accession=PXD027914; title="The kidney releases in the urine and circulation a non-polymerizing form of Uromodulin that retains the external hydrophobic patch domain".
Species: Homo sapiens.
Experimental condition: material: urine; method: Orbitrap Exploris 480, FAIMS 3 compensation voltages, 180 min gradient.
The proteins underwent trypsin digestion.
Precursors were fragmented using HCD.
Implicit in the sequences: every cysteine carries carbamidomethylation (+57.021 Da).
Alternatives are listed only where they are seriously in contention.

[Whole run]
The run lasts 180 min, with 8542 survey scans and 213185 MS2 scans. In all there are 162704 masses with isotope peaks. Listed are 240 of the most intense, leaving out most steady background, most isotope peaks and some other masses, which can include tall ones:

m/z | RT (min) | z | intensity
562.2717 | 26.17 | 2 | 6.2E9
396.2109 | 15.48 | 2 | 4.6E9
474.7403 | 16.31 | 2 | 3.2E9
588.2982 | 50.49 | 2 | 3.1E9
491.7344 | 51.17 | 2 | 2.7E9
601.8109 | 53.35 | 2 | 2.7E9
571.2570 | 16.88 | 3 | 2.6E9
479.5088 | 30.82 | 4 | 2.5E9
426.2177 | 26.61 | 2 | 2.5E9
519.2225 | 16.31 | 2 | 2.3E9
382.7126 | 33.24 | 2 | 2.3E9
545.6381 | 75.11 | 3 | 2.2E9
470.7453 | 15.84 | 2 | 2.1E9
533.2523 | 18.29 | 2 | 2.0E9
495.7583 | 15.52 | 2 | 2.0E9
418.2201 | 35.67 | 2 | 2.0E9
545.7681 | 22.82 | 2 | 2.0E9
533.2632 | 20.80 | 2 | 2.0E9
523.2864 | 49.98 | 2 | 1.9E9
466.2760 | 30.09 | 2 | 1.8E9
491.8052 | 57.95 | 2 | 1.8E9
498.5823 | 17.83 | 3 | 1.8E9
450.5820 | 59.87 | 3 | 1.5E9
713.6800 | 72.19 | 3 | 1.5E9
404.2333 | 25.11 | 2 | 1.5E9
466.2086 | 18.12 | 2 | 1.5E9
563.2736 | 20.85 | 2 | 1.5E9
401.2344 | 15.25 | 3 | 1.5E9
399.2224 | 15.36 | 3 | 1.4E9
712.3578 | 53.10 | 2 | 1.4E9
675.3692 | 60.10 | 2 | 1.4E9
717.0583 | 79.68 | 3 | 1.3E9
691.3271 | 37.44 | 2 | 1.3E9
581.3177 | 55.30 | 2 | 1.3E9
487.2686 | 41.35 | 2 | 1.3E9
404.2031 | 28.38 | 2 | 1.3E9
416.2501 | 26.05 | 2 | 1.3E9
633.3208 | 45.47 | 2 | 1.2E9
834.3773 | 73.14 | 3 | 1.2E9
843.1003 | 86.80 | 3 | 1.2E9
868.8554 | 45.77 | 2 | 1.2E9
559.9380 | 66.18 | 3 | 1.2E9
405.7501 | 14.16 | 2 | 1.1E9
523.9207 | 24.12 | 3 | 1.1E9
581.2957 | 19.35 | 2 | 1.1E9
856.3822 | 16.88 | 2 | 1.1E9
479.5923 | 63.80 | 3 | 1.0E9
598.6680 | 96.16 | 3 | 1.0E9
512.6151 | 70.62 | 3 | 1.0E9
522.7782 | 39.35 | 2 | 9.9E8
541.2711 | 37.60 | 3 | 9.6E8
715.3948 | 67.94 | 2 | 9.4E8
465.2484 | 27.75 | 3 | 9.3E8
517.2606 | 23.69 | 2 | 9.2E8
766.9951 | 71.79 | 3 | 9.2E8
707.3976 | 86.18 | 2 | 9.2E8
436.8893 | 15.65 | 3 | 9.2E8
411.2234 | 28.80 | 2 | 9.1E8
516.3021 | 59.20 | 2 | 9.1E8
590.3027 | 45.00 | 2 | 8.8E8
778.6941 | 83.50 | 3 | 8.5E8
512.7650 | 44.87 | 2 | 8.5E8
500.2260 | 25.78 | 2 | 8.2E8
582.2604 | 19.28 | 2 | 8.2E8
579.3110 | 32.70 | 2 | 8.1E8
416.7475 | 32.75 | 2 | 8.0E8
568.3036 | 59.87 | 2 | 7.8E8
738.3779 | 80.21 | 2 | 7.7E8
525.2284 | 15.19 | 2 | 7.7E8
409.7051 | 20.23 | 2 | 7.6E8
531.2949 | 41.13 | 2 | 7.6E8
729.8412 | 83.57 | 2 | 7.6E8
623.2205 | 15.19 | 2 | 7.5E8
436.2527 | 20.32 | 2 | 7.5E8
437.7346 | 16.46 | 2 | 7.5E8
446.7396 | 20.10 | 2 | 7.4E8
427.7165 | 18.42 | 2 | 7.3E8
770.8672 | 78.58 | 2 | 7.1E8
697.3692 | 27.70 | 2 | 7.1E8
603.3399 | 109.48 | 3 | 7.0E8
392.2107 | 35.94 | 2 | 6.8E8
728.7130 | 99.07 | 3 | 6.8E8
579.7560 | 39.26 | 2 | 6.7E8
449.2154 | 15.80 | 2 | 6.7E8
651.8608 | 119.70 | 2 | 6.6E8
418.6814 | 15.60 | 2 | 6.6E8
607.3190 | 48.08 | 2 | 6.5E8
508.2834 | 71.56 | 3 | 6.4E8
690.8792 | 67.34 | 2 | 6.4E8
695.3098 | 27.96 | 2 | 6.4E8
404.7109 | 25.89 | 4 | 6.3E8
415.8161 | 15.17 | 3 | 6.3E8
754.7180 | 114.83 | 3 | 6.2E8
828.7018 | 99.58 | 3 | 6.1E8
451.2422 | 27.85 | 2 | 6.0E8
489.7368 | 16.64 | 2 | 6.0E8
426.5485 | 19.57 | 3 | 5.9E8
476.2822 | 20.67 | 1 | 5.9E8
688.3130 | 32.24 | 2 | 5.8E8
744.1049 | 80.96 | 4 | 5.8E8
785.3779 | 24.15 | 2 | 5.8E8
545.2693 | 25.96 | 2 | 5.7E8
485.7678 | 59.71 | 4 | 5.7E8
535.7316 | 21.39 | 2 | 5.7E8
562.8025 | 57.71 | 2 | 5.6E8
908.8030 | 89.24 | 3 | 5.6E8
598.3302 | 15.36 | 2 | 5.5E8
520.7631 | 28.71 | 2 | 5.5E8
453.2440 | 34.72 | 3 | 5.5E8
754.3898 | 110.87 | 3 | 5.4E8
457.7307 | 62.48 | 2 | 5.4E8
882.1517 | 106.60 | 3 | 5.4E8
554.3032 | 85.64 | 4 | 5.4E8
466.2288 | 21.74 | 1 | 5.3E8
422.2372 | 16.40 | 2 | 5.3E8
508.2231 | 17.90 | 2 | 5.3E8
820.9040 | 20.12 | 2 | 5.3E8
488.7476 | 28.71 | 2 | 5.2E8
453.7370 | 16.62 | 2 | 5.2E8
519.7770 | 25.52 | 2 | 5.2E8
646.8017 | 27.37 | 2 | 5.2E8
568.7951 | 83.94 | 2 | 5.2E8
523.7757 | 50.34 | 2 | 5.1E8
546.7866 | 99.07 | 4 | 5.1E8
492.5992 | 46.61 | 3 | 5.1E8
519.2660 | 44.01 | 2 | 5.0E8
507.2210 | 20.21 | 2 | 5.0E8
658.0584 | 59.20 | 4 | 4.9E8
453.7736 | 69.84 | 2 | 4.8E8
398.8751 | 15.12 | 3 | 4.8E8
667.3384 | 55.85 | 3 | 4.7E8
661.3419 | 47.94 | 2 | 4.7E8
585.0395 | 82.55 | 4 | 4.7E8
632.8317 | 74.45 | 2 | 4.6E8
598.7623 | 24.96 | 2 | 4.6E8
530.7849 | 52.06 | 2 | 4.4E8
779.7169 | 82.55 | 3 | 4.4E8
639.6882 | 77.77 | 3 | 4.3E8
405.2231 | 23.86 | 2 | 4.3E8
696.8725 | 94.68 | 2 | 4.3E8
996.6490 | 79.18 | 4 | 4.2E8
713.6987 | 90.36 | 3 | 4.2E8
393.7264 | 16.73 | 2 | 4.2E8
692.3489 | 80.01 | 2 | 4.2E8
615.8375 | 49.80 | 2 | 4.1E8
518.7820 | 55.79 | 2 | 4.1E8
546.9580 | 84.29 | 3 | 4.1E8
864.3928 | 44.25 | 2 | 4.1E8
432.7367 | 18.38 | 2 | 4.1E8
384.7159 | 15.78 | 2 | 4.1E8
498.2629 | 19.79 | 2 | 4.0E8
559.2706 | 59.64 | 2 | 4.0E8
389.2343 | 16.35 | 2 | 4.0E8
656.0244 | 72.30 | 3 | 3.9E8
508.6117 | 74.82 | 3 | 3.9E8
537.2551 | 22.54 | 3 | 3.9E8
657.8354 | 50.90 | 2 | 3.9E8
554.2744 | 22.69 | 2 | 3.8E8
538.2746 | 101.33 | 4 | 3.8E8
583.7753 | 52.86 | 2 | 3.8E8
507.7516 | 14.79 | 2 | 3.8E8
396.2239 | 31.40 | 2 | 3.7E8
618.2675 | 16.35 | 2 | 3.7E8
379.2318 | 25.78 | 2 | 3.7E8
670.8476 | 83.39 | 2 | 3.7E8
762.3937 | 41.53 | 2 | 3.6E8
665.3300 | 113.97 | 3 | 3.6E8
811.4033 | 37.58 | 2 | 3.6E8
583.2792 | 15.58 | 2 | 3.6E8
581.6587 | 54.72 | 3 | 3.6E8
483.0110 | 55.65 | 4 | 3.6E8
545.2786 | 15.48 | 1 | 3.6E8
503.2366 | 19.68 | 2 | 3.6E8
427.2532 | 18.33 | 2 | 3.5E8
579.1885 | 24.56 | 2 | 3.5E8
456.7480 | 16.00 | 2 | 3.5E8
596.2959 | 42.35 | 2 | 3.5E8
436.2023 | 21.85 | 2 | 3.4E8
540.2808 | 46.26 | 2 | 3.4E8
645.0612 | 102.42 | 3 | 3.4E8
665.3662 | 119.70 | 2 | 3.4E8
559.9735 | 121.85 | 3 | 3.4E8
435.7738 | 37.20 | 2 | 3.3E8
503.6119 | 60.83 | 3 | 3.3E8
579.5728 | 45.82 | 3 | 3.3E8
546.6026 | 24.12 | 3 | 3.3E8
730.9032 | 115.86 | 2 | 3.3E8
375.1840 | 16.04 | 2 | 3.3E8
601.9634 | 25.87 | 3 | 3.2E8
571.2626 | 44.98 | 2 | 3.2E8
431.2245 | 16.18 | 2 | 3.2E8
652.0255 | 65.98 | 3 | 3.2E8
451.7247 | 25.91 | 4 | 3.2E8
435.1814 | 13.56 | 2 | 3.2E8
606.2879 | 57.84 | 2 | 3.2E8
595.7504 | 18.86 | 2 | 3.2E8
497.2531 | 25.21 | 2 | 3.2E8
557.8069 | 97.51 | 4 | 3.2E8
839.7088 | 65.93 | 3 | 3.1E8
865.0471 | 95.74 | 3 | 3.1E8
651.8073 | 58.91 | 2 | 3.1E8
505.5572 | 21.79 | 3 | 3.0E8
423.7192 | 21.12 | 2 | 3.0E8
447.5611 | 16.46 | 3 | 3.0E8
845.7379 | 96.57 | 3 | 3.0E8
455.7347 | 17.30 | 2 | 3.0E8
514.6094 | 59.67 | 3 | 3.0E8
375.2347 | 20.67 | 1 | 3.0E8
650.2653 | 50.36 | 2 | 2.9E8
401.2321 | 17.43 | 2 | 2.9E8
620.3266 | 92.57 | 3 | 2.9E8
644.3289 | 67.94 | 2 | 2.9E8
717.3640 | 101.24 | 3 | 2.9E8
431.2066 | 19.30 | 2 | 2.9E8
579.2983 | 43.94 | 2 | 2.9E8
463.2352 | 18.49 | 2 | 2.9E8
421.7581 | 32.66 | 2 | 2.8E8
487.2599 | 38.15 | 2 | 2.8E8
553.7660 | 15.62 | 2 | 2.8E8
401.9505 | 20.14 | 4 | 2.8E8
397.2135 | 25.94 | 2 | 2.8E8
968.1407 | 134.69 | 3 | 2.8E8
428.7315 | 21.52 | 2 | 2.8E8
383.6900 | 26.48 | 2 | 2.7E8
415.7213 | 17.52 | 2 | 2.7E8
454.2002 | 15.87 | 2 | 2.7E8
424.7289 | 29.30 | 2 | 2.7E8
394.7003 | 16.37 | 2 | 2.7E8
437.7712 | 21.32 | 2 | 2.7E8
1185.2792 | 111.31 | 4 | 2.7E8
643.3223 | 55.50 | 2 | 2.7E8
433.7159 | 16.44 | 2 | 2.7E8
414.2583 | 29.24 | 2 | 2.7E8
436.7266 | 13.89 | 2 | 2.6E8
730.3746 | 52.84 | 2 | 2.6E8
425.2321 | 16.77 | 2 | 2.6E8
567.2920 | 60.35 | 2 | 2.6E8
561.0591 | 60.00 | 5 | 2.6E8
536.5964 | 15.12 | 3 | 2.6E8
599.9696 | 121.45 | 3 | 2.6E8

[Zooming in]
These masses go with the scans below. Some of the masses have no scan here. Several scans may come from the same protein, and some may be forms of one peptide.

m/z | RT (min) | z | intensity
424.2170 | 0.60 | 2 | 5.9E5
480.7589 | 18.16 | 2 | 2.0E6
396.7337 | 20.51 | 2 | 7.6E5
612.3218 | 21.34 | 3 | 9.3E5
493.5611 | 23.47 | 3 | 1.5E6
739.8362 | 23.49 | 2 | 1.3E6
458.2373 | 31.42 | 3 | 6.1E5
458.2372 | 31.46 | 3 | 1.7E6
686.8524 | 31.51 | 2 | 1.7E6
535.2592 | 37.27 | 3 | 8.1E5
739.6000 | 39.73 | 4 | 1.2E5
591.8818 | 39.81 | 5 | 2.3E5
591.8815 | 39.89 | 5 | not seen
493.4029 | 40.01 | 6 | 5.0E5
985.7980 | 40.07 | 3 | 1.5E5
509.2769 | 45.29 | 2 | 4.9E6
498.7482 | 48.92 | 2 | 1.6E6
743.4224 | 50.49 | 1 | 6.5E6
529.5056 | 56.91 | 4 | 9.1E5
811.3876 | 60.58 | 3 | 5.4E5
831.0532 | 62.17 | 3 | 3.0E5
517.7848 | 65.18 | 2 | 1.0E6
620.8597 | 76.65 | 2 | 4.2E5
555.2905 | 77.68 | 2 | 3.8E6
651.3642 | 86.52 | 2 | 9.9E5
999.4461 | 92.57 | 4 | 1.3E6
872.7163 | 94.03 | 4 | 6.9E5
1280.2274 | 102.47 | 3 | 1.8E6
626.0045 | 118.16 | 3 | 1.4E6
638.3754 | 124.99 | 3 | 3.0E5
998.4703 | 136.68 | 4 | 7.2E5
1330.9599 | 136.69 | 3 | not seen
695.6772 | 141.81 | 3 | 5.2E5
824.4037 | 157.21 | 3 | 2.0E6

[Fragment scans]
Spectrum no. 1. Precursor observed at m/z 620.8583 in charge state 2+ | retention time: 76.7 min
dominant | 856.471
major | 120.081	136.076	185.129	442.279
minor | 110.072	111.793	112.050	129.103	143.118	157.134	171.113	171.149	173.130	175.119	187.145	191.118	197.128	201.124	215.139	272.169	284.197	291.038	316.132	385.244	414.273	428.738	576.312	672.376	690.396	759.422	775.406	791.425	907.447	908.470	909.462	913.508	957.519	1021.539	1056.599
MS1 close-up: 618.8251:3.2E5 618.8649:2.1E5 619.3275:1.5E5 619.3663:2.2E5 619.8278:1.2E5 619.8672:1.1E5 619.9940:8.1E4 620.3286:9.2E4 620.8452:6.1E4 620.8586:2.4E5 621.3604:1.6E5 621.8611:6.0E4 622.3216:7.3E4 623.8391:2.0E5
Interpreted peaks:
175.12 → y1+
442.28 → y4+
759.42 → y7+
856.47 → y8+
428.74 → y8++
957.52 → y9+
1056.60 → y10+
185.13 → b2+
284.20 → b3+
385.24 → b4+
157.13 → a2+
143.12 → AV-CO internal
171.11 → AV internal
173.13 → VT-CO internal
197.13 → VP internal
201.12 → VT internal
316.13 → PSM internal
Top candidate: LAVTPSMVPLGR
Match confidence: very high
Next best: none in contention
Source protein: C3 and PZP-like alpha-2-macroglobulin domain-containing protein 8 (CPAMD8, Q8IZJ3)

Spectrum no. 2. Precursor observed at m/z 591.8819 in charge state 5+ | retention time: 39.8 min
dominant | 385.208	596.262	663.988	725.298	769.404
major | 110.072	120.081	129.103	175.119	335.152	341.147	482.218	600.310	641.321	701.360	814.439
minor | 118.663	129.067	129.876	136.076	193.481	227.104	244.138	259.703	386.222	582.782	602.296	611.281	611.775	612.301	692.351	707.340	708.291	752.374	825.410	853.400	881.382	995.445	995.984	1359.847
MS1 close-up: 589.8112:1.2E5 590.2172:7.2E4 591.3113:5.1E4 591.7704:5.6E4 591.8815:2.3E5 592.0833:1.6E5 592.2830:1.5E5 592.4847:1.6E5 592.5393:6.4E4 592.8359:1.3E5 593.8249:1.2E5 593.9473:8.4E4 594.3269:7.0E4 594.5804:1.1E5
Interpreted peaks:
175.12 → y1+
335.15 → y2+
482.22 → y3+
596.26 → y4+
725.30 → y5+
244.14 → b2+
641.32 → b5+
769.40 → b6+
385.21 → b6++
612.30 → b10++
825.41 → b14++
663.99 → b18+++
708.29 → y5-NH3+
752.37 → b6-NH3+
129.07 → GA internal
227.10 → PE internal
341.15 → PGAD internal
110.07 → Imm-H
120.08 → Imm-F
136.08 → Imm-Y
Top candidate: SRYPHKPEIN[+0.9840]STTHPGADLQENFCR
Match confidence: high
Next best: none in contention
Source protein: Prothrombin (F2, P00734)

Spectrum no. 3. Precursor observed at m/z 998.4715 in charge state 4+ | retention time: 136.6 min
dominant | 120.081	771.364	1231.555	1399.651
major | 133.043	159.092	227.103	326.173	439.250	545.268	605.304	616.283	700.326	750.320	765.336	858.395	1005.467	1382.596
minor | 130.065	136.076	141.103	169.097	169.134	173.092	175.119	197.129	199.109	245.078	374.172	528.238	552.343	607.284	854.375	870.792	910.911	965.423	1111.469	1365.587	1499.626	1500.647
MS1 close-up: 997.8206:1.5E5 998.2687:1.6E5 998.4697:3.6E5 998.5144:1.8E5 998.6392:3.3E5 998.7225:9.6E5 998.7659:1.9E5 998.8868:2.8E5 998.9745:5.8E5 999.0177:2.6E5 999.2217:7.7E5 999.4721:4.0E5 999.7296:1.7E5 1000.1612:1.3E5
Interpreted peaks:
175.12 → y1+
545.27 → y5+
771.36 → y7+
858.40 → y8+
1005.47 → y9+
1231.56 → y11+
616.28 → y11++
1399.65 → y13+
700.33 → y13++
965.42 → b8+
854.38 → b16++
910.91 → b17++
528.24 → y5-NH3+
141.10 → AP-CO internal
169.10 → AP internal
169.13 → PV-CO internal
197.13 → PV internal
199.11 → PE-CO internal
227.10 → PE internal
245.08 → DE internal
326.17 → PVE internal
374.17 → PEF internal
552.34 → PVELI internal
120.08 → Imm-F
159.09 → Imm-W
Top candidate: LHDNQNGWSGDSAPVELILSDETLPAPEFSPEPESGR
Match confidence: high
Next best: none in contention
Source protein: Alpha-1B-glycoprotein (A1BG, P04217)

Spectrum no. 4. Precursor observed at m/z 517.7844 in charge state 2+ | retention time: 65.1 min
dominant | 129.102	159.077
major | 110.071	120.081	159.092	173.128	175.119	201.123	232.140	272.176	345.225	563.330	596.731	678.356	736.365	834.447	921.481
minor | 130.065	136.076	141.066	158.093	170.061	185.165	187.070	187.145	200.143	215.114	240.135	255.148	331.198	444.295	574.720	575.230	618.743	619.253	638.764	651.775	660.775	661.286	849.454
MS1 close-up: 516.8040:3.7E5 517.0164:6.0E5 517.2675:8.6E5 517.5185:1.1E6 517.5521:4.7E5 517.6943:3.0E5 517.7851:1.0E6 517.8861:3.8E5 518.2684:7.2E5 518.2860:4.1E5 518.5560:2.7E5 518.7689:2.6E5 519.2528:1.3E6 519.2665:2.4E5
Interpreted peaks:
175.12 → y1+
563.33 → y4+
678.36 → y5+
834.45 → y7+
921.48 → y8+
201.12 → b2+
158.09 → y1-NH3+
240.14 → b3-H2O+
173.13 → a2+
120.08 → Imm-F
Top candidate: LSGVDFQLR
Match confidence: very high
Next best: none in contention
Source protein: Alpha-1B-glycoprotein (A1BG, P04217)

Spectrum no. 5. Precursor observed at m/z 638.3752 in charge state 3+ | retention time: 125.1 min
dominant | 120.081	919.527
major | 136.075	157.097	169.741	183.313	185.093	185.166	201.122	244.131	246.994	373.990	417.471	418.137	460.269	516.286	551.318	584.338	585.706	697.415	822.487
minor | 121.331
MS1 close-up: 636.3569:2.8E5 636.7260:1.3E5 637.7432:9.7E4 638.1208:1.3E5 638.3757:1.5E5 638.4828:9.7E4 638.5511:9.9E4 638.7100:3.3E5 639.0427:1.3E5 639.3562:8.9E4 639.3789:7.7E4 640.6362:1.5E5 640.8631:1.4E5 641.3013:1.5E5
Interpreted peaks:
551.32 → y5+
822.49 → y8+
919.53 → y9+
460.27 → y9++
584.34 → b6+
697.42 → b7+
201.12 → y2-NH3+
185.17 → a2+
157.10 → PS-CO internal
185.09 → PS internal
244.13 → TAA internal
516.29 → PTGLF internal
120.08 → Imm-F
Top candidate: VLQTAAIPSLPTGLFVSAK
Match confidence: high
Next best: none in contention
Source protein: C3 and PZP-like alpha-2-macroglobulin domain-containing protein 8 (CPAMD8, Q8IZJ3)

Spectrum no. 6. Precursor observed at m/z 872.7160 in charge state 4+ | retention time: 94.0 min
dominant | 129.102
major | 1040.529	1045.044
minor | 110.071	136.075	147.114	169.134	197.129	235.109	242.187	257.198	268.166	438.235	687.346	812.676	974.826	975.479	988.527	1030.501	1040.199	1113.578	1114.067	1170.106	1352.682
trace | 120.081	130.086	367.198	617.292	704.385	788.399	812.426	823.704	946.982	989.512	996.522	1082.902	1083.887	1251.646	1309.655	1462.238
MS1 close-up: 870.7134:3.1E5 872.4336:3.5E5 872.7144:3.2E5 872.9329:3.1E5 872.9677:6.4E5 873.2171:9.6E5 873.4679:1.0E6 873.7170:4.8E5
Interpreted peaks:
147.11 → y1+
367.20 → y3+
438.24 → y4+
1251.65 → y12+
704.39 → y13++
946.98 → y17++
996.52 → y18++
1045.04 → y19++
1113.58 → y20++
1170.11 → y21++
1352.68 → y24++
974.83 → y26+++
1040.20 → y28+++
1082.90 → y29+++
812.43 → y29++++
242.19 → b2+
129.10 → y1-H2O+
130.09 → y1-NH3+
268.17 → PVA internal
617.29 → PVAFSD internal
110.07 → Imm-H
120.08 → Imm-F
136.08 → Imm-Y
812.68 → y29++++ M+1
1040.53 → y28+++ M+1
Top candidate: LKKPVAFSDYIHPVCLPDRETAASLLQAGYK
Match confidence: high
Next best: none in contention
Source protein: Prothrombin (F2, P00734)

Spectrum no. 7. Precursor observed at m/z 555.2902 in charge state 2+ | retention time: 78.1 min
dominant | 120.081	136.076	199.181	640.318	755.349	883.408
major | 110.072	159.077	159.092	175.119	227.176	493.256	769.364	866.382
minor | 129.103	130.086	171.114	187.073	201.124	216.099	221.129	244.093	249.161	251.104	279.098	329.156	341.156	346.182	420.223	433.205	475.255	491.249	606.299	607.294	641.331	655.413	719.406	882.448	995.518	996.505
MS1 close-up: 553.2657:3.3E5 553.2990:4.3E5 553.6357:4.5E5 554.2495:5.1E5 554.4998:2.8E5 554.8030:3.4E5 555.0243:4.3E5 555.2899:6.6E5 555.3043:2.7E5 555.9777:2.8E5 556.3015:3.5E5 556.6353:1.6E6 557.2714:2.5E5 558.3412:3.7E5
Interpreted peaks:
175.12 → y1+
346.18 → y3+
493.26 → y4+
640.32 → y5+
755.35 → y6+
883.41 → y7+
996.51 → y8+
227.18 → b2+
329.16 → y3-NH3+
866.38 → y7-NH3+
433.21 → y7-H2O++
199.18 → a2+
216.10 → QD-CO internal
244.09 → QD internal
120.08 → Imm-F
Top candidate: LLQDFFNGR
Match confidence: very high
Next best: none in contention
Source protein: Heat shock 70 kDa protein 1A (HSPA1A, P0DMV8)

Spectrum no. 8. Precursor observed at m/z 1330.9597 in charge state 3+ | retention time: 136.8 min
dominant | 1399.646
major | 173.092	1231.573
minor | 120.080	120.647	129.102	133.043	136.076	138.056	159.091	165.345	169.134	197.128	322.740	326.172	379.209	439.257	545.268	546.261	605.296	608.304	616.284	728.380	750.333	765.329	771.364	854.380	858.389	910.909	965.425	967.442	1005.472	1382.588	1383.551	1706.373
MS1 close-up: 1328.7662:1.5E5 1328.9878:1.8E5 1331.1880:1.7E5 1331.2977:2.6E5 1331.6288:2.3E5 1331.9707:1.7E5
The same neutral mass as scan 3, in a different charge state and at about the same time. Recurring here: scan 3's b17++, y5+, y7+, y8+, y9+, y11+, y11++ and y13+.
Interpreted peaks:
545.27 → y5+
771.36 → y7+
858.39 → y8+
1005.47 → y9+
1231.57 → y11+
616.28 → y11++
1399.65 → y13+
965.43 → b8+
1382.59 → b13+
854.38 → b16++
910.91 → b17++
967.44 → b18++
169.13 → PV-CO internal
197.13 → PV internal
326.17 → PVE internal
439.26 → PVEL internal
120.08 → Imm-F
159.09 → Imm-W
Top candidate: LHDNQNGWSGDSAPVELILSDETLPAPEFSPEPESGR
Match confidence: high
Next best: none in contention
Source protein: Alpha-1B-glycoprotein (A1BG, P04217)

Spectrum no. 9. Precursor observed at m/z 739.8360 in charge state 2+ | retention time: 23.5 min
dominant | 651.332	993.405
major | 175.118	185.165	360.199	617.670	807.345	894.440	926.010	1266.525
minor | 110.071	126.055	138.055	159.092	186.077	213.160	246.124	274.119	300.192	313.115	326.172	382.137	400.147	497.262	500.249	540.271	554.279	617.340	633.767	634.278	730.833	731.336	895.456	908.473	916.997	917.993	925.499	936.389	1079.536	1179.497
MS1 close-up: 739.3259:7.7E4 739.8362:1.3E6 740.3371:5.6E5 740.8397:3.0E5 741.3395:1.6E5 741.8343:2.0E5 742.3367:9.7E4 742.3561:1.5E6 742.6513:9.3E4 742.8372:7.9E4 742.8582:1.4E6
Interpreted peaks:
807.35 → y7+
936.39 → y8+
993.41 → y9+
1179.50 → y10+
1266.53 → y11+
633.77 → y11++
213.16 → b2+
300.19 → b3+
185.17 → a2+
730.83 → parent-H2O++
731.34 → parent-NH3++
159.09 → Imm-W
Top candidate: IVSWGEGCDRDGK
Match confidence: moderate
Next best: none in contention
Source protein: Prothrombin (F2, P00734), if the peptide is right

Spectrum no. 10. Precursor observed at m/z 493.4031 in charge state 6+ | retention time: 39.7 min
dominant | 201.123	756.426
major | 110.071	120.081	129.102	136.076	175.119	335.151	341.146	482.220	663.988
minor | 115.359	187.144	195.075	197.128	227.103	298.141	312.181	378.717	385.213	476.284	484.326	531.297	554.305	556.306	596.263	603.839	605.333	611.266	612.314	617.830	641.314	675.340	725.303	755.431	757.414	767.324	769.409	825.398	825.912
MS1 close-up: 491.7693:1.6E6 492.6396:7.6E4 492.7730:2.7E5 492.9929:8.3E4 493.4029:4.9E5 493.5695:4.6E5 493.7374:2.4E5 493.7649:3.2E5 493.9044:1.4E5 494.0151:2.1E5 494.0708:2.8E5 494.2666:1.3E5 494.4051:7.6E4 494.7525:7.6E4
Same neutral mass as scan 2, in a different charge state and at about the same time. Recurring here: that scan's b6++, b10++, b18+++, y1+, y2+, y3+, y4+ and y5+.
Interpreted peaks:
175.12 → y1+
335.15 → y2+
482.22 → y3+
596.26 → y4+
725.30 → y5+
641.31 → b5+
769.41 → b6+
385.21 → b6++
612.31 → b10++
663.99 → b18+++
227.10 → PE internal
341.15 → PGAD internal
110.07 → Imm-H
120.08 → Imm-F
136.08 → Imm-Y
Top candidate: SRYPHKPEIN[+0.9840]STTHPGADLQENFCR
Match confidence: high
Next best: none in contention
Source protein: Prothrombin (F2, P00734)

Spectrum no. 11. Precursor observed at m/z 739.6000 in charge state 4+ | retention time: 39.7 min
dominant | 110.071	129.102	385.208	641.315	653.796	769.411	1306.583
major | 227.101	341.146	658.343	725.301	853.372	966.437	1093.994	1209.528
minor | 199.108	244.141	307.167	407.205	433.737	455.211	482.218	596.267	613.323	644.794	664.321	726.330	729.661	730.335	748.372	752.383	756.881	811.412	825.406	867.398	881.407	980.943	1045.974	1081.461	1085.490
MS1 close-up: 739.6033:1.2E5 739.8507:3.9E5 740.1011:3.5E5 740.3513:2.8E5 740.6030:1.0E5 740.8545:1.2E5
Same neutral mass as scan 2, in a different charge state and at about the same time. Recurring here: that scan's b2+, b5+, b6+, b6++, b14++, y3+, y4+ and y5+.
Interpreted peaks:
482.22 → y3+
596.27 → y4+
725.30 → y5+
853.37 → y6+
966.44 → y7+
1081.46 → y8+
1209.53 → y10+
1306.58 → y11+
653.80 → y11++
980.94 → y17++
1093.99 → y19++
729.66 → y19+++
244.14 → b2+
407.21 → b3+
641.32 → b5+
769.41 → b6+
385.21 → b6++
433.74 → b7++
756.88 → b13++
825.41 → b14++
644.79 → y11-H2O++
1085.49 → y19-NH3++
752.38 → b6-NH3+
748.37 → b13-NH3++
613.32 → a5+
199.11 → PE-CO internal
227.10 → PE internal
341.15 → PGAD internal
455.21 → PEIN[+0.9840] internal
110.07 → Imm-H
Top candidate: SRYPHKPEIN[+0.9840]STTHPGADLQENFCR
Match confidence: high
Next best: none in contention
Source protein: Prothrombin (F2, P00734)

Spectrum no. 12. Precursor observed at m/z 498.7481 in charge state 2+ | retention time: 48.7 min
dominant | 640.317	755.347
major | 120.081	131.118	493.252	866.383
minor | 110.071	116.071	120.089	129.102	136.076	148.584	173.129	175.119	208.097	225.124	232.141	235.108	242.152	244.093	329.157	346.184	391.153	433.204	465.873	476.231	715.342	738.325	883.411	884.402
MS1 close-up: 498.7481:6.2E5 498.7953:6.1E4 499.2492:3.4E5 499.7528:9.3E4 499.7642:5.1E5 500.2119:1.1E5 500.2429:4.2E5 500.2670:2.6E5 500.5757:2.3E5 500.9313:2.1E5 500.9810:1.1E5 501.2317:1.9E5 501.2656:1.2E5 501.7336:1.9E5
Against scan 7, the neutral mass is about 113.08 Da lighter. Shared peaks include that scan's y1+, y3+, y4+, y5+, y6+ and y7+.
Interpreted peaks:
175.12 → y1+
232.14 → y2+
346.18 → y3+
493.25 → y4+
640.32 → y5+
755.35 → y6+
883.41 → y7+
242.15 → b2+
329.16 → y3-NH3+
738.33 → y6-NH3+
866.38 → y7-NH3+
433.20 → y7-H2O++
225.12 → b2-NH3+
244.09 → QD internal
120.08 → Imm-F
Top candidate: LQDFFNGR
Match confidence: very high
Next best: none in contention
Source protein: Heat shock 70 kDa protein 1A (HSPA1A, P0DMV8)

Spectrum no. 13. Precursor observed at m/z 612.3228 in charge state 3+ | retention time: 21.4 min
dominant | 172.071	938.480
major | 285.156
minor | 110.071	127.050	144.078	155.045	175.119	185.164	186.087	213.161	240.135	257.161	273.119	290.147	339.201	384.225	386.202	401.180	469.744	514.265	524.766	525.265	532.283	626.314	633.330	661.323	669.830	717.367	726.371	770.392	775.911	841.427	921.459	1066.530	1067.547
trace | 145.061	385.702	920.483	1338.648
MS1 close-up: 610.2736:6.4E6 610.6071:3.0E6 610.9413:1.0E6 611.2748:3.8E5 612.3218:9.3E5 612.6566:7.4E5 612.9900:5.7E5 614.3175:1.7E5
Interpreted peaks:
175.12 → y1+
532.28 → y4+
633.33 → y5+
770.39 → y6+
385.70 → y6++
841.43 → y7+
938.48 → y8+
469.74 → y8++
1066.53 → y9+
626.31 → y11++
1338.65 → y12+
669.83 → y12++
726.37 → y13++
775.91 → y14++
172.07 → b2+
285.16 → b3+
384.23 → b4+
921.46 → y8-NH3+
524.77 → y9-H2O++
525.27 → y9-NH3++
661.32 → y12-NH3++
717.37 → y13-H2O++
155.05 → b2-NH3+
144.08 → a2+
257.16 → a3+
127.05 → SG-H2O internal
145.06 → SG internal
185.16 → IV-CO internal
186.09 → GQ internal
213.16 → IV internal
273.12 → SGQ internal
386.20 → LSGQ internal
401.18 → SGQQ internal
110.07 → Imm-H
Top candidate: GNIVLSGQQPAHTTQQR
Match confidence: very high
Next best: none in contention
Source protein: C3 and PZP-like alpha-2-macroglobulin domain-containing protein 8 (CPAMD8, Q8IZJ3)

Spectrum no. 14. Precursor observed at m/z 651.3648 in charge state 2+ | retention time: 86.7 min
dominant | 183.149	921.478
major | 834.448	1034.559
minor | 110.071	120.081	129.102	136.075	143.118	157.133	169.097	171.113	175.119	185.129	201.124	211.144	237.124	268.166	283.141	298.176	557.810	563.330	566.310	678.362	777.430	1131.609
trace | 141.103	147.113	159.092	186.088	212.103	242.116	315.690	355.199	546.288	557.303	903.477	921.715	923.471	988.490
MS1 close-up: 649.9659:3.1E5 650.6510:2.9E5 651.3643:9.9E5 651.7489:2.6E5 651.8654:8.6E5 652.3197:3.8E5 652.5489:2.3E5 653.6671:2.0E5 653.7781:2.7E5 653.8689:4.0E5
Relative to scan 4, this peptide measures about 267.16 Da heavier. The peaks in common include scan 4's y1+, y4+, y5+, y7+ and y8+.
Interpreted peaks:
175.12 → y1+
563.33 → y4+
678.36 → y5+
777.43 → y6+
834.45 → y7+
921.48 → y8+
1034.56 → y9+
1131.61 → y10+
566.31 → y10++
171.11 → b2+
268.17 → b3+
903.48 → y8-H2O+
557.30 → y10-H2O++
143.12 → a2+
141.10 → AP-CO internal
169.10 → AP internal
183.15 → PL-CO internal
201.12 → LS internal
211.14 → PL internal
298.18 → PLS internal
355.20 → PLSG internal
120.08 → Imm-F
Top candidate: VAPLSGVDFQLR
Match confidence: very high
Next best: none in contention
Source protein: Alpha-1B-glycoprotein (A1BG, P04217)

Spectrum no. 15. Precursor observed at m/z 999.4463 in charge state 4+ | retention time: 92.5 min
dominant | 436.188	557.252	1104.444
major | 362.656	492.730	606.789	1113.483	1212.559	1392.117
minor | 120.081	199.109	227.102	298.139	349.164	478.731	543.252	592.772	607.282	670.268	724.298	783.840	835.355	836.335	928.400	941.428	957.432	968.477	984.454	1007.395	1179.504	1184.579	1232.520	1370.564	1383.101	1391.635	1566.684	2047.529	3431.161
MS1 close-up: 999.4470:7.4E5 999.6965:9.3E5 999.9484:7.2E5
Interpreted peaks:
835.36 → y6+
1007.40 → y8+
1104.44 → y9+
1370.56 → y11+
1566.68 → y13+
783.84 → y13++
1179.50 → y20++
1392.12 → y24++
928.40 → y24+++
724.30 → b6+
362.66 → b6++
436.19 → b7++
984.45 → b8+
492.73 → b8++
1113.48 → b9+
557.25 → b9++
1212.56 → b10+
606.79 → b10++
941.43 → b16++
1383.10 → y24-H2O++
1184.58 → a10+
199.11 → PE-CO internal
227.10 → PE internal
298.14 → PEA internal
670.27 → PEAQED internal
120.08 → Imm-F
Top candidate: REGDHEFLEVPEAQEDVEATFPVHQ[+0.9840]PGN[+0.9840]YSCSYR
Match confidence: moderate
Next best: REGDHEFLEVPEAQEDVEATFPVHQPGN[+0.9840]YSCSYR as its M+1 isotope [very low]
Either deamidation, or the instrument picked a heavier isotope.
Source protein: Alpha-1B-glycoprotein (A1BG, P04217), if the peptide is right

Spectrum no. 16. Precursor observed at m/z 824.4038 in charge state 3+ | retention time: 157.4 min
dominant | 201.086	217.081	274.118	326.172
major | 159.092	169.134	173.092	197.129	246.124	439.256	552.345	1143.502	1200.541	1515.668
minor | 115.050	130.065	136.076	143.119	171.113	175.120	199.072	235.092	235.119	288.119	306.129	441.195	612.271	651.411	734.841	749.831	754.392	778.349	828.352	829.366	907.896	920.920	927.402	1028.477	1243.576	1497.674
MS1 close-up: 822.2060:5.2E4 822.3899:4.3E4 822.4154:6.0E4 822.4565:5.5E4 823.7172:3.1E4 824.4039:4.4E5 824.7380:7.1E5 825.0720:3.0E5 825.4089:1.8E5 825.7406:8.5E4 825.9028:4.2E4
Interpreted peaks:
235.09 → y2+
306.13 → y3+
274.12 → b2+
1515.67 → b13+
920.92 → b16++
217.08 → y2-H2O+
288.12 → y3-H2O+
246.12 → a2+
326.17 → PVE internal
439.26 → PVEL internal
441.20 → DPVE internal
159.09 → Imm-W
Top candidate: SWVPHTFESELSDPVELLVAES
Match confidence: high
Next best: none in contention
Source protein: Alpha-1B-glycoprotein (A1BG, P04217)

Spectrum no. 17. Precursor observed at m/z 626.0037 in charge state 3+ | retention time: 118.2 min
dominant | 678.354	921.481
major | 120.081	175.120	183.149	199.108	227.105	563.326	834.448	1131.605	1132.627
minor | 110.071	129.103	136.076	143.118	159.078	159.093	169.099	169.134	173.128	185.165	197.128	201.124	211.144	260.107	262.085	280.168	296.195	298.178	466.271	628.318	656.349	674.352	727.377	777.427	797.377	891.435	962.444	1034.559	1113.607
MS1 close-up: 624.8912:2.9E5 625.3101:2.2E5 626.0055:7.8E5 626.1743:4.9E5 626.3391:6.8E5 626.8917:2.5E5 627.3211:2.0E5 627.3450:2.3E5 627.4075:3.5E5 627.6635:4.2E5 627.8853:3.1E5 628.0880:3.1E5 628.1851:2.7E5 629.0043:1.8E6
Against scan 14, the neutral mass is about 574.27 Da heavier. Shared peaks include scan 14's y1+, y4+, y5+, y6+, y7+, y8+, y9+ and y10+.
Interpreted peaks:
175.12 → y1+
563.33 → y4+
678.35 → y5+
777.43 → y6+
834.45 → y7+
921.48 → y8+
1034.56 → y9+
1131.61 → y10+
201.12 → b2+
674.35 → b6+
1113.61 → y10-H2O+
296.20 → b3-H2O+
656.35 → b6-H2O+
727.38 → b7-H2O+
173.13 → a2+
183.15 → PL-CO internal
211.14 → PL internal
260.11 → CV internal
262.09 → TC internal
280.17 → PLS-H2O internal
298.18 → PLS internal
120.08 → Imm-F
Top candidate: VTLTCVAPLSGVDFQLR
Match confidence: very high
Next best: none in contention
Source protein: Alpha-1B-glycoprotein (A1BG, P04217)

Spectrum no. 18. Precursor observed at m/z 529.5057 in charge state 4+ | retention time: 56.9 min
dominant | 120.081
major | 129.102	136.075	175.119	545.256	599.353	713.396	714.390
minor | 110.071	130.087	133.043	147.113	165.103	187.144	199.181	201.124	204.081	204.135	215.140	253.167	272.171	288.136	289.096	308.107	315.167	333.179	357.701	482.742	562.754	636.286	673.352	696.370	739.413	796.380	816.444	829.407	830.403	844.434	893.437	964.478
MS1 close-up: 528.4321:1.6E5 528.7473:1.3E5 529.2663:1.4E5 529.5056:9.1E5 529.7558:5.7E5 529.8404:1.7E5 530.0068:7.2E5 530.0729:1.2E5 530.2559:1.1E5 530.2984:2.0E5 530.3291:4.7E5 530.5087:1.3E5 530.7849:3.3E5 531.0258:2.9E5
Interpreted peaks:
147.11 → y1+
204.14 → y2+
333.18 → y3+
545.26 → y5+
673.35 → y6+
893.44 → y8+
964.48 → y9+
482.74 → y9++
562.75 → y10++
636.29 → y11++
599.35 → b5+
713.40 → b6+
844.43 → b7+
129.10 → y1-H2O+
130.09 → y1-NH3+
315.17 → y3-H2O+
253.17 → b2-NH3+
696.37 → b6-NH3+
816.44 → a7+
187.14 → IT-CO internal
215.14 → IT internal
289.10 → CAG internal
308.11 → FC internal
120.08 → Imm-F
133.04 → Imm-C(cam)
136.08 → Imm-Y
Top candidate: IRITDNMFCAGYKPDEGK
Match confidence: very high
Next best: none in contention
Source protein: Prothrombin (F2, P00734)

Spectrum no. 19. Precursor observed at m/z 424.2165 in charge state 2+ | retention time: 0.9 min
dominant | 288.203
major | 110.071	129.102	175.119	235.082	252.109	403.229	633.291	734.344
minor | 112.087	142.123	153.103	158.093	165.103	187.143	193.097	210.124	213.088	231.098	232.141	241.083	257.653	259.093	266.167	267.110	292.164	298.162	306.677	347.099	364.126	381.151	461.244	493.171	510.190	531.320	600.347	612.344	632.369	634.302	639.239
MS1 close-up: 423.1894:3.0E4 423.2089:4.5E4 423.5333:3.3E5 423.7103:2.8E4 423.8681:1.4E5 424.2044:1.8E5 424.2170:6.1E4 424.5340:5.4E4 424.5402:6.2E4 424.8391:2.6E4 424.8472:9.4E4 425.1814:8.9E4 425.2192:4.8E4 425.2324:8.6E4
Interpreted peaks:
175.12 → y1+
232.14 → y2+
461.24 → y4+
633.29 → y6+
734.34 → y7+
158.09 → y1-NH3+
187.14 → a2+
112.09 → Imm-R-NH3
Top candidate: LTGDTQGR
Match confidence: very high
Next best: none in contention
Source protein: Alpha-1B-glycoprotein (A1BG, P04217)

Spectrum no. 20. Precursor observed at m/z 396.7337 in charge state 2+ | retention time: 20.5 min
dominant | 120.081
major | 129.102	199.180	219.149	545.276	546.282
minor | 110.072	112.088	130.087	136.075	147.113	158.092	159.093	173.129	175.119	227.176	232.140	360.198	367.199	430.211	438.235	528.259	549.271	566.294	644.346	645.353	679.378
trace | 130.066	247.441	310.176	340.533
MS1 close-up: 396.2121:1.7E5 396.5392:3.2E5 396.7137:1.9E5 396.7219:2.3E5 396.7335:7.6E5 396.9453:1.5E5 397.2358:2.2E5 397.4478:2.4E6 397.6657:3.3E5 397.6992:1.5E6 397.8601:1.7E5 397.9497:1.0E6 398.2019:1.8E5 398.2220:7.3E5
Against scan 6, the neutral mass is about 2695.38 Da lighter. Shared peaks include that scan's y1+, y3+ and y4+.
Interpreted peaks:
147.11 → y1+
310.18 → y2+
367.20 → y3+
438.24 → y4+
566.29 → y5+
679.38 → y6+
227.18 → b2+
129.10 → y1-H2O+
130.09 → y1-NH3+
549.27 → y5-NH3+
199.18 → a2+
136.08 → Imm-Y
Top candidate: LLQAGYK
Match confidence: very high
Next best: none in contention
Source protein: Prothrombin (F2, P00734)

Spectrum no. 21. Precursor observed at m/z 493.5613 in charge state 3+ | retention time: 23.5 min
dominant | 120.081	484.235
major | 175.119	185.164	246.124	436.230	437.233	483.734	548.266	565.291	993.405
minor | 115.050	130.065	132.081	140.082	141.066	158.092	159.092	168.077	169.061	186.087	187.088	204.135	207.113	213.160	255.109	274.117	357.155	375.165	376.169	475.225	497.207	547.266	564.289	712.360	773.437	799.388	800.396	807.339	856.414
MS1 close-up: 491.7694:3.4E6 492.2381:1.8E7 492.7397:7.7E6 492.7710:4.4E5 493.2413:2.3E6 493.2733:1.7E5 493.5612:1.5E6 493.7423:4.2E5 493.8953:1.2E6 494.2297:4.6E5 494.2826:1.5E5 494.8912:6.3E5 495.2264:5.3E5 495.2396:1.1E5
Interpreted peaks:
204.14 → y2+
807.34 → y7+
993.41 → y9+
497.21 → y9++
213.16 → b2+
185.16 → a2+
159.09 → Imm-W
Top candidate: IVSWGEGCDRDGK
Match confidence: low
Next best: none in contention
Source protein: Prothrombin (F2, P00734), if the peptide is right

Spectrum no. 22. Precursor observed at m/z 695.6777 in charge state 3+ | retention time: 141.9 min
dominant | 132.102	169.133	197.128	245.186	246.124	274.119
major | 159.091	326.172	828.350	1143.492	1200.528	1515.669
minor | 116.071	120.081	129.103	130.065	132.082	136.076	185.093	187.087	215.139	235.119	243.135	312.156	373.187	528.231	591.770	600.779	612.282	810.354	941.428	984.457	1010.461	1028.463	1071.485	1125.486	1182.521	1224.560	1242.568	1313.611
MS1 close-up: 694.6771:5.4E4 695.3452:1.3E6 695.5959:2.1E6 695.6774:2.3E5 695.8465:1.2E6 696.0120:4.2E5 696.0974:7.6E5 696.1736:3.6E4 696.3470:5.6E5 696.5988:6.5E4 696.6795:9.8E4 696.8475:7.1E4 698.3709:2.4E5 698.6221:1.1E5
Interpreted peaks:
132.10 → y1+
245.19 → y2+
274.12 → b2+
373.19 → b3+
984.46 → b8+
1071.49 → b9+
1200.53 → b10+
1313.61 → b11+
1515.67 → b13+
1182.52 → b10-H2O+
591.77 → b10-H2O++
246.12 → a2+
169.13 → VP-CO internal
197.13 → VP internal
215.14 → EL-CO internal
235.12 → PH internal
243.14 → EL internal
312.16 → DPV internal
326.17 → PVE internal
120.08 → Imm-F
159.09 → Imm-W
Top candidate: SWVPHTFESELSDPVELL
Match confidence: very high
Next best: none in contention
Source protein: Alpha-1B-glycoprotein (A1BG, P04217)

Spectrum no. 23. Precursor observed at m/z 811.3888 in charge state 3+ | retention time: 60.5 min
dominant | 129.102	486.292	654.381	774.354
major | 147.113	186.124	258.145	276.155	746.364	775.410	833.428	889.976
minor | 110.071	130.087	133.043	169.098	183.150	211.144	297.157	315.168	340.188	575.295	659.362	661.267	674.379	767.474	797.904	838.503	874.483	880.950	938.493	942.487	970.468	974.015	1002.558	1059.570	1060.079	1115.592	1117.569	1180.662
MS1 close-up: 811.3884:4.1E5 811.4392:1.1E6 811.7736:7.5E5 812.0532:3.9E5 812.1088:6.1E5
Interpreted peaks:
575.30 → y5+
775.41 → y7+
874.48 → y8+
1002.56 → y9+
1117.57 → y10+
661.27 → b5+
774.35 → b6+
970.47 → b8+
746.36 → a6+
133.04 → Imm-C(cam)
Top candidate: RQECSIPVCGQDQVTVAMTPR
Match confidence: high
Next best: none in contention
Source protein: Prothrombin (F2, P00734)

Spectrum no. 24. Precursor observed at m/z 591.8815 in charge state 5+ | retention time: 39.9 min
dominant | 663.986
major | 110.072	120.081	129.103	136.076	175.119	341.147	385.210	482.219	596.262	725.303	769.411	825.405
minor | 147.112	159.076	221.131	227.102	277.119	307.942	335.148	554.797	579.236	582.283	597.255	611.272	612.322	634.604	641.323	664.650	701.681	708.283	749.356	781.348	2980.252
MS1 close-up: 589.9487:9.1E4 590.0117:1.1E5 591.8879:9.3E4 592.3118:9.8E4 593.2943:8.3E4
The same neutral mass as scan 11, in a different charge state and at about the same time. The peaks in common include that scan's b5+, b6+, b6++, b14++, y3+, y4+ and y5+.
Interpreted peaks:
175.12 → y1+
335.15 → y2+
482.22 → y3+
596.26 → y4+
725.30 → y5+
641.32 → b5+
769.41 → b6+
385.21 → b6++
554.80 → b9++
825.41 → b14++
663.99 → b18+++
701.68 → b19+++
579.24 → y4-NH3+
708.28 → y5-NH3+
227.10 → PE internal
341.15 → PGAD internal
110.07 → Imm-H
120.08 → Imm-F
136.08 → Imm-Y
Top candidate: SRYPHKPEIN[+0.9840]STTHPGADLQENFCR
Match confidence: high
Next best: none in contention
Source protein: Prothrombin (F2, P00734)

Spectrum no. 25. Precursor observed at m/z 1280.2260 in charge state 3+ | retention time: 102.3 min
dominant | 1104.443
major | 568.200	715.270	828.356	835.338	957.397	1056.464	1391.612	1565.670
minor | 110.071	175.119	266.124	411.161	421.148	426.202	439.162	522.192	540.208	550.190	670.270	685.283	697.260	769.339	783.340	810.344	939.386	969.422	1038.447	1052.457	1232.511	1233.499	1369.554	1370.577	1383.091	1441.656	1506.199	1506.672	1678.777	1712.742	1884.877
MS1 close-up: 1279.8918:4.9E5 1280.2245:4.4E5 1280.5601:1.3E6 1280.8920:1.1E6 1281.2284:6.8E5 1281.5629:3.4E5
Interpreted peaks:
175.12 → y1+
835.34 → y6+
1104.44 → y9+
1232.51 → y10+
1369.55 → y11+
685.28 → y11++
1565.67 → y13+
783.34 → y13++
1712.74 → y14+
1391.61 → y24++
439.16 → b4+
568.20 → b5+
715.27 → b6+
828.36 → b7+
957.40 → b8+
1056.46 → b9+
1383.09 → y24-NH3++
421.15 → b4-H2O+
550.19 → b5-H2O+
697.26 → b6-H2O+
810.34 → b7-H2O+
939.39 → b8-H2O+
1038.45 → b9-H2O+
411.16 → a4+
540.21 → a5+
266.12 → HQ internal
426.20 → PEAQ internal
670.27 → PEAQED internal
110.07 → Imm-H
Top candidate: EGDHEFLEVPEAQEDVEATFPVHQPGN[+0.9840]YSCSYR as its M+1 isotope
Match confidence: high
Next best: none in contention
Source protein: Alpha-1B-glycoprotein (A1BG, P04217)

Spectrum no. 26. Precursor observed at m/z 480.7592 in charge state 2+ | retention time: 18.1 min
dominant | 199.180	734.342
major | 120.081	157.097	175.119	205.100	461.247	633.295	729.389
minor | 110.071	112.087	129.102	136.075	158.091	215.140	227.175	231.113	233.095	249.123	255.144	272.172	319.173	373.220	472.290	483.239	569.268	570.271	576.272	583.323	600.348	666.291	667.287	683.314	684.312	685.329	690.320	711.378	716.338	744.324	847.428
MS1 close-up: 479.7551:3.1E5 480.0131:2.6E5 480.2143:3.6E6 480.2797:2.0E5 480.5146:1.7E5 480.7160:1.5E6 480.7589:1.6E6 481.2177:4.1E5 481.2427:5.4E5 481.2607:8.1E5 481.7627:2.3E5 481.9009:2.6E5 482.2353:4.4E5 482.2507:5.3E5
Compared with scan 19, this peptide measures about 113.09 Da heavier. The peaks in common include that scan's y1+, y4+, y6+ and y7+.
Interpreted peaks:
175.12 → y1+
461.25 → y4+
576.27 → y5+
633.30 → y6+
734.34 → y7+
847.43 → y8+
227.18 → b2+
158.09 → y1-NH3+
716.34 → y7-H2O+
199.18 → a2+
215.14 → LT internal
112.09 → Imm-R-NH3
Top candidate: LLTGDTQGR
Match confidence: very high
Next best: none in contention
Source protein: Alpha-1B-glycoprotein (A1BG, P04217)

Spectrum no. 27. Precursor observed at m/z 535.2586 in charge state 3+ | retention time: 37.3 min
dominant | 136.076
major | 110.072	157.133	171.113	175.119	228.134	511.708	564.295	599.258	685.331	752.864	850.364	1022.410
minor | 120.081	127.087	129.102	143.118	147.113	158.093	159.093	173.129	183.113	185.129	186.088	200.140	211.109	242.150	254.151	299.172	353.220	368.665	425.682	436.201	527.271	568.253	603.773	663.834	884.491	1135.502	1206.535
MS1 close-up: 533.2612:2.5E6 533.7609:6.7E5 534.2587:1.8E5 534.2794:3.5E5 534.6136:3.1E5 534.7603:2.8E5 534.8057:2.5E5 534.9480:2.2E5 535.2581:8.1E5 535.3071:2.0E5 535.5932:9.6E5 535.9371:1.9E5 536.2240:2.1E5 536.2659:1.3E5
Interpreted peaks:
175.12 → y1+
436.20 → y3+
599.26 → y4+
368.67 → y5++
850.36 → y7+
425.68 → y7++
1022.41 → y9+
511.71 → y9++
1135.50 → y10+
568.25 → y10++
1206.54 → y11+
603.77 → y11++
228.13 → b2+
299.17 → b3+
158.09 → y1-NH3+
211.11 → b2-NH3+
200.14 → a2+
143.12 → AV-CO internal
157.13 → AL-CO internal
171.11 → AV internal
185.13 → AL internal
186.09 → NA internal
242.15 → AVA internal
110.07 → Imm-H
136.08 → Imm-Y
Top candidate: LNAVALGDGGHYTCR
Match confidence: very high
Next best: none in contention
Source protein: Alpha-1B-glycoprotein (A1BG, P04217)

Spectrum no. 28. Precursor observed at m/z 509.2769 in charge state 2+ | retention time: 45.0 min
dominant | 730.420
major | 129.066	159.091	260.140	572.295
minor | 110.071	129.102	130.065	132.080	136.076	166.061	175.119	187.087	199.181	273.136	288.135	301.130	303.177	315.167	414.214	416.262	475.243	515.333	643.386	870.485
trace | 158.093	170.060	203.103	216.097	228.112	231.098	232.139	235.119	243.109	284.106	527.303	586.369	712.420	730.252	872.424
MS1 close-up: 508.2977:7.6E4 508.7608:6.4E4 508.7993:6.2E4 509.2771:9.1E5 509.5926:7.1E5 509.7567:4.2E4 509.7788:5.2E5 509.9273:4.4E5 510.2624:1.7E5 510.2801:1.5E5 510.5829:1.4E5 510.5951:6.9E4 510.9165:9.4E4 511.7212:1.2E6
Interpreted peaks:
175.12 → y1+
232.14 → y2+
303.18 → y3+
416.26 → y4+
515.33 → y5+
586.37 → y6+
643.39 → y7+
730.42 → y8+
288.14 → b2+
158.09 → y1-NH3+
712.42 → y8-H2O+
260.14 → a2+
129.07 → GA internal
216.10 → SGA internal
315.17 → SGAV internal
159.09 → Imm-W
Top candidate: TWSGAVLAGR
Match confidence: very high
Next best: none in contention
Source protein: Alpha-1B-glycoprotein (A1BG, P04217)

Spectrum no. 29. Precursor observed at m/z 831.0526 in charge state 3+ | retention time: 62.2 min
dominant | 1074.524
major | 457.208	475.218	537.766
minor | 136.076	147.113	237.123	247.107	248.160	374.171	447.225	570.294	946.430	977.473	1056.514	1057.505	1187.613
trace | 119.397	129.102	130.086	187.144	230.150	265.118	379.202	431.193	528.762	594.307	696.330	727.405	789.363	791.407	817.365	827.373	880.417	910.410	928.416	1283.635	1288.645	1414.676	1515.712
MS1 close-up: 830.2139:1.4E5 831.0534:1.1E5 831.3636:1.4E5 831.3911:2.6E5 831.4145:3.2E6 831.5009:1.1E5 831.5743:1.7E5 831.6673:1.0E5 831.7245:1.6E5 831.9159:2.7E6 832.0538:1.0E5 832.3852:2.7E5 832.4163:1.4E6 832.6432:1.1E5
Interpreted peaks: none made
Top candidate: unidentified

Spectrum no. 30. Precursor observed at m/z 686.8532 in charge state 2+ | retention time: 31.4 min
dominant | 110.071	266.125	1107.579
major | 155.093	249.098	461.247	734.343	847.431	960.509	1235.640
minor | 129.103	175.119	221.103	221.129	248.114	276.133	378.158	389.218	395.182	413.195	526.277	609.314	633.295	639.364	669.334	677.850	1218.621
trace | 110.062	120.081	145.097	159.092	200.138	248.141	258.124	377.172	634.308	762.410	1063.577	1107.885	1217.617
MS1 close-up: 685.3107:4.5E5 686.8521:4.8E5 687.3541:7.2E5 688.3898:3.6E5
Compared with scan 26, the neutral mass is about 412.19 Da heavier. The peaks in common include that scan's y1+, y4+, y6+, y7+ and y8+. Moved by the same mass: that scan's b2+ to 639.36 (b5+ here).
Interpreted peaks:
175.12 → y1+
461.25 → y4+
633.30 → y6+
734.34 → y7+
847.43 → y8+
960.51 → y9+
1107.58 → y10+
1235.64 → y11+
266.13 → b2+
413.20 → b3+
526.28 → b4+
639.36 → b5+
1217.62 → y11-H2O+
1218.62 → y11-NH3+
609.31 → y11-H2O++
248.11 → b2-H2O+
249.10 → b2-NH3+
395.18 → b3-H2O+
677.85 → parent-H2O++
248.14 → QF-CO internal
276.13 → QF internal
389.22 → QFL internal
110.07 → Imm-H
120.08 → Imm-F
Top candidate: HQFLLTGDTQGR
Match confidence: very high
Next best: none in contention
Source protein: Alpha-1B-glycoprotein (A1BG, P04217)

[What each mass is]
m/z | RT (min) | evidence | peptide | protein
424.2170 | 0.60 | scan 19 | LTGDTQGR | A1BG
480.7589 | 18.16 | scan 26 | LLTGDTQGR | A1BG
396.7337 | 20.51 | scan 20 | LLQAGYK | F2
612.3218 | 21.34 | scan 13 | GNIVLSGQQPAHTTQQR | CPAMD8
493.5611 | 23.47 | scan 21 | IVSWGEGCDRDGK (uncertain) | F2, if the peptide is right
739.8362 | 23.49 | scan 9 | IVSWGEGCDRDGK (uncertain) | F2, if the peptide is right
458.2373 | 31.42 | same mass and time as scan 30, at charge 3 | HQFLLTGDTQGR | A1BG
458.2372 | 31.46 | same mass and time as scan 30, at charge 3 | HQFLLTGDTQGR | A1BG
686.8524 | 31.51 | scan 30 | HQFLLTGDTQGR | A1BG
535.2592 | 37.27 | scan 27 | LNAVALGDGGHYTCR | A1BG
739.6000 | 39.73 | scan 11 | SRYPHKPEIN[+0.9840]STTHPGADLQENFCR | F2
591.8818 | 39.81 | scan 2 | SRYPHKPEIN[+0.9840]STTHPGADLQENFCR | F2
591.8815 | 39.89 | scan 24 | SRYPHKPEIN[+0.9840]STTHPGADLQENFCR | F2
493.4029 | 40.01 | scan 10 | SRYPHKPEIN[+0.9840]STTHPGADLQENFCR | F2
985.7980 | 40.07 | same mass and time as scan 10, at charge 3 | SRYPHKPEIN[+0.9840]STTHPGADLQENFCR | F2
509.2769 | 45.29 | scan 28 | TWSGAVLAGR | A1BG
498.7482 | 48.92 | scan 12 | LQDFFNGR | HSPA1A
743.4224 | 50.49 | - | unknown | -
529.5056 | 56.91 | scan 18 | IRITDNMFCAGYKPDEGK | F2
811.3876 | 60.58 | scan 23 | RQECSIPVCGQDQVTVAMTPR | F2
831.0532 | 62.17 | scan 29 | unknown | -
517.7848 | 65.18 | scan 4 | LSGVDFQLR | A1BG
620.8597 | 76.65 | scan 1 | LAVTPSMVPLGR | CPAMD8
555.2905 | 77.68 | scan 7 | LLQDFFNGR | HSPA1A
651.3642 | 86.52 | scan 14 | VAPLSGVDFQLR | A1BG
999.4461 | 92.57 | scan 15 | REGDHEFLEVPEAQEDVEATFPVHQ[+0.9840]PGN[+0.9840]YSCSYR (uncertain) | A1BG, if the peptide is right
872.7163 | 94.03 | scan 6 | LKKPVAFSDYIHPVCLPDRETAASLLQAGYK | F2
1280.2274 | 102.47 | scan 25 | EGDHEFLEVPEAQEDVEATFPVHQPGN[+0.9840]YSCSYR as its M+1 isotope | A1BG
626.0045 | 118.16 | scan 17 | VTLTCVAPLSGVDFQLR | A1BG
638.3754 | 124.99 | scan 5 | VLQTAAIPSLPTGLFVSAK | CPAMD8
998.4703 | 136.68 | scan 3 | LHDNQNGWSGDSAPVELILSDETLPAPEFSPEPESGR | A1BG
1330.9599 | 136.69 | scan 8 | LHDNQNGWSGDSAPVELILSDETLPAPEFSPEPESGR | A1BG
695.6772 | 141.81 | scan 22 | SWVPHTFESELSDPVELL | A1BG
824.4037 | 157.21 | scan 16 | SWVPHTFESELSDPVELLVAES | A1BG

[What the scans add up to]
- Scans 1, 5 and 13: 3 peptides of C3 and PZP-like alpha-2-macroglobulin domain-containing protein 8 (CPAMD8, Q8IZJ3). These scans cover residues 492-508, 547-558 and 1464-1482 of its 1885 residues.
- Scans 2, 6, 10, 11, 18, 20, 23 and 24: 5 peptides of Prothrombin (F2, P00734). These scans cover residues 134-158, 178-198, 468-498 and 542-559 of its 622 residues. Scans 9 and 21 may belong here too.
- Scans 3, 4, 8, 14, 16, 17, 19, 22, 25, 26, 27, 28 and 30: 12 peptides of Alpha-1B-glycoprotein (A1BG, P04217). These scans cover residues 79-90, 153-185, 228-244, 266-280, 283-319, 408-417 and 474-495 of its 495 residues. Scan 15 may belong here too.
- Scans 7 and 12: 2 peptides of Heat shock 70 kDa protein 1A (HSPA1A, P0DMV8). These scans cover residues 349-357 of its 641 residues.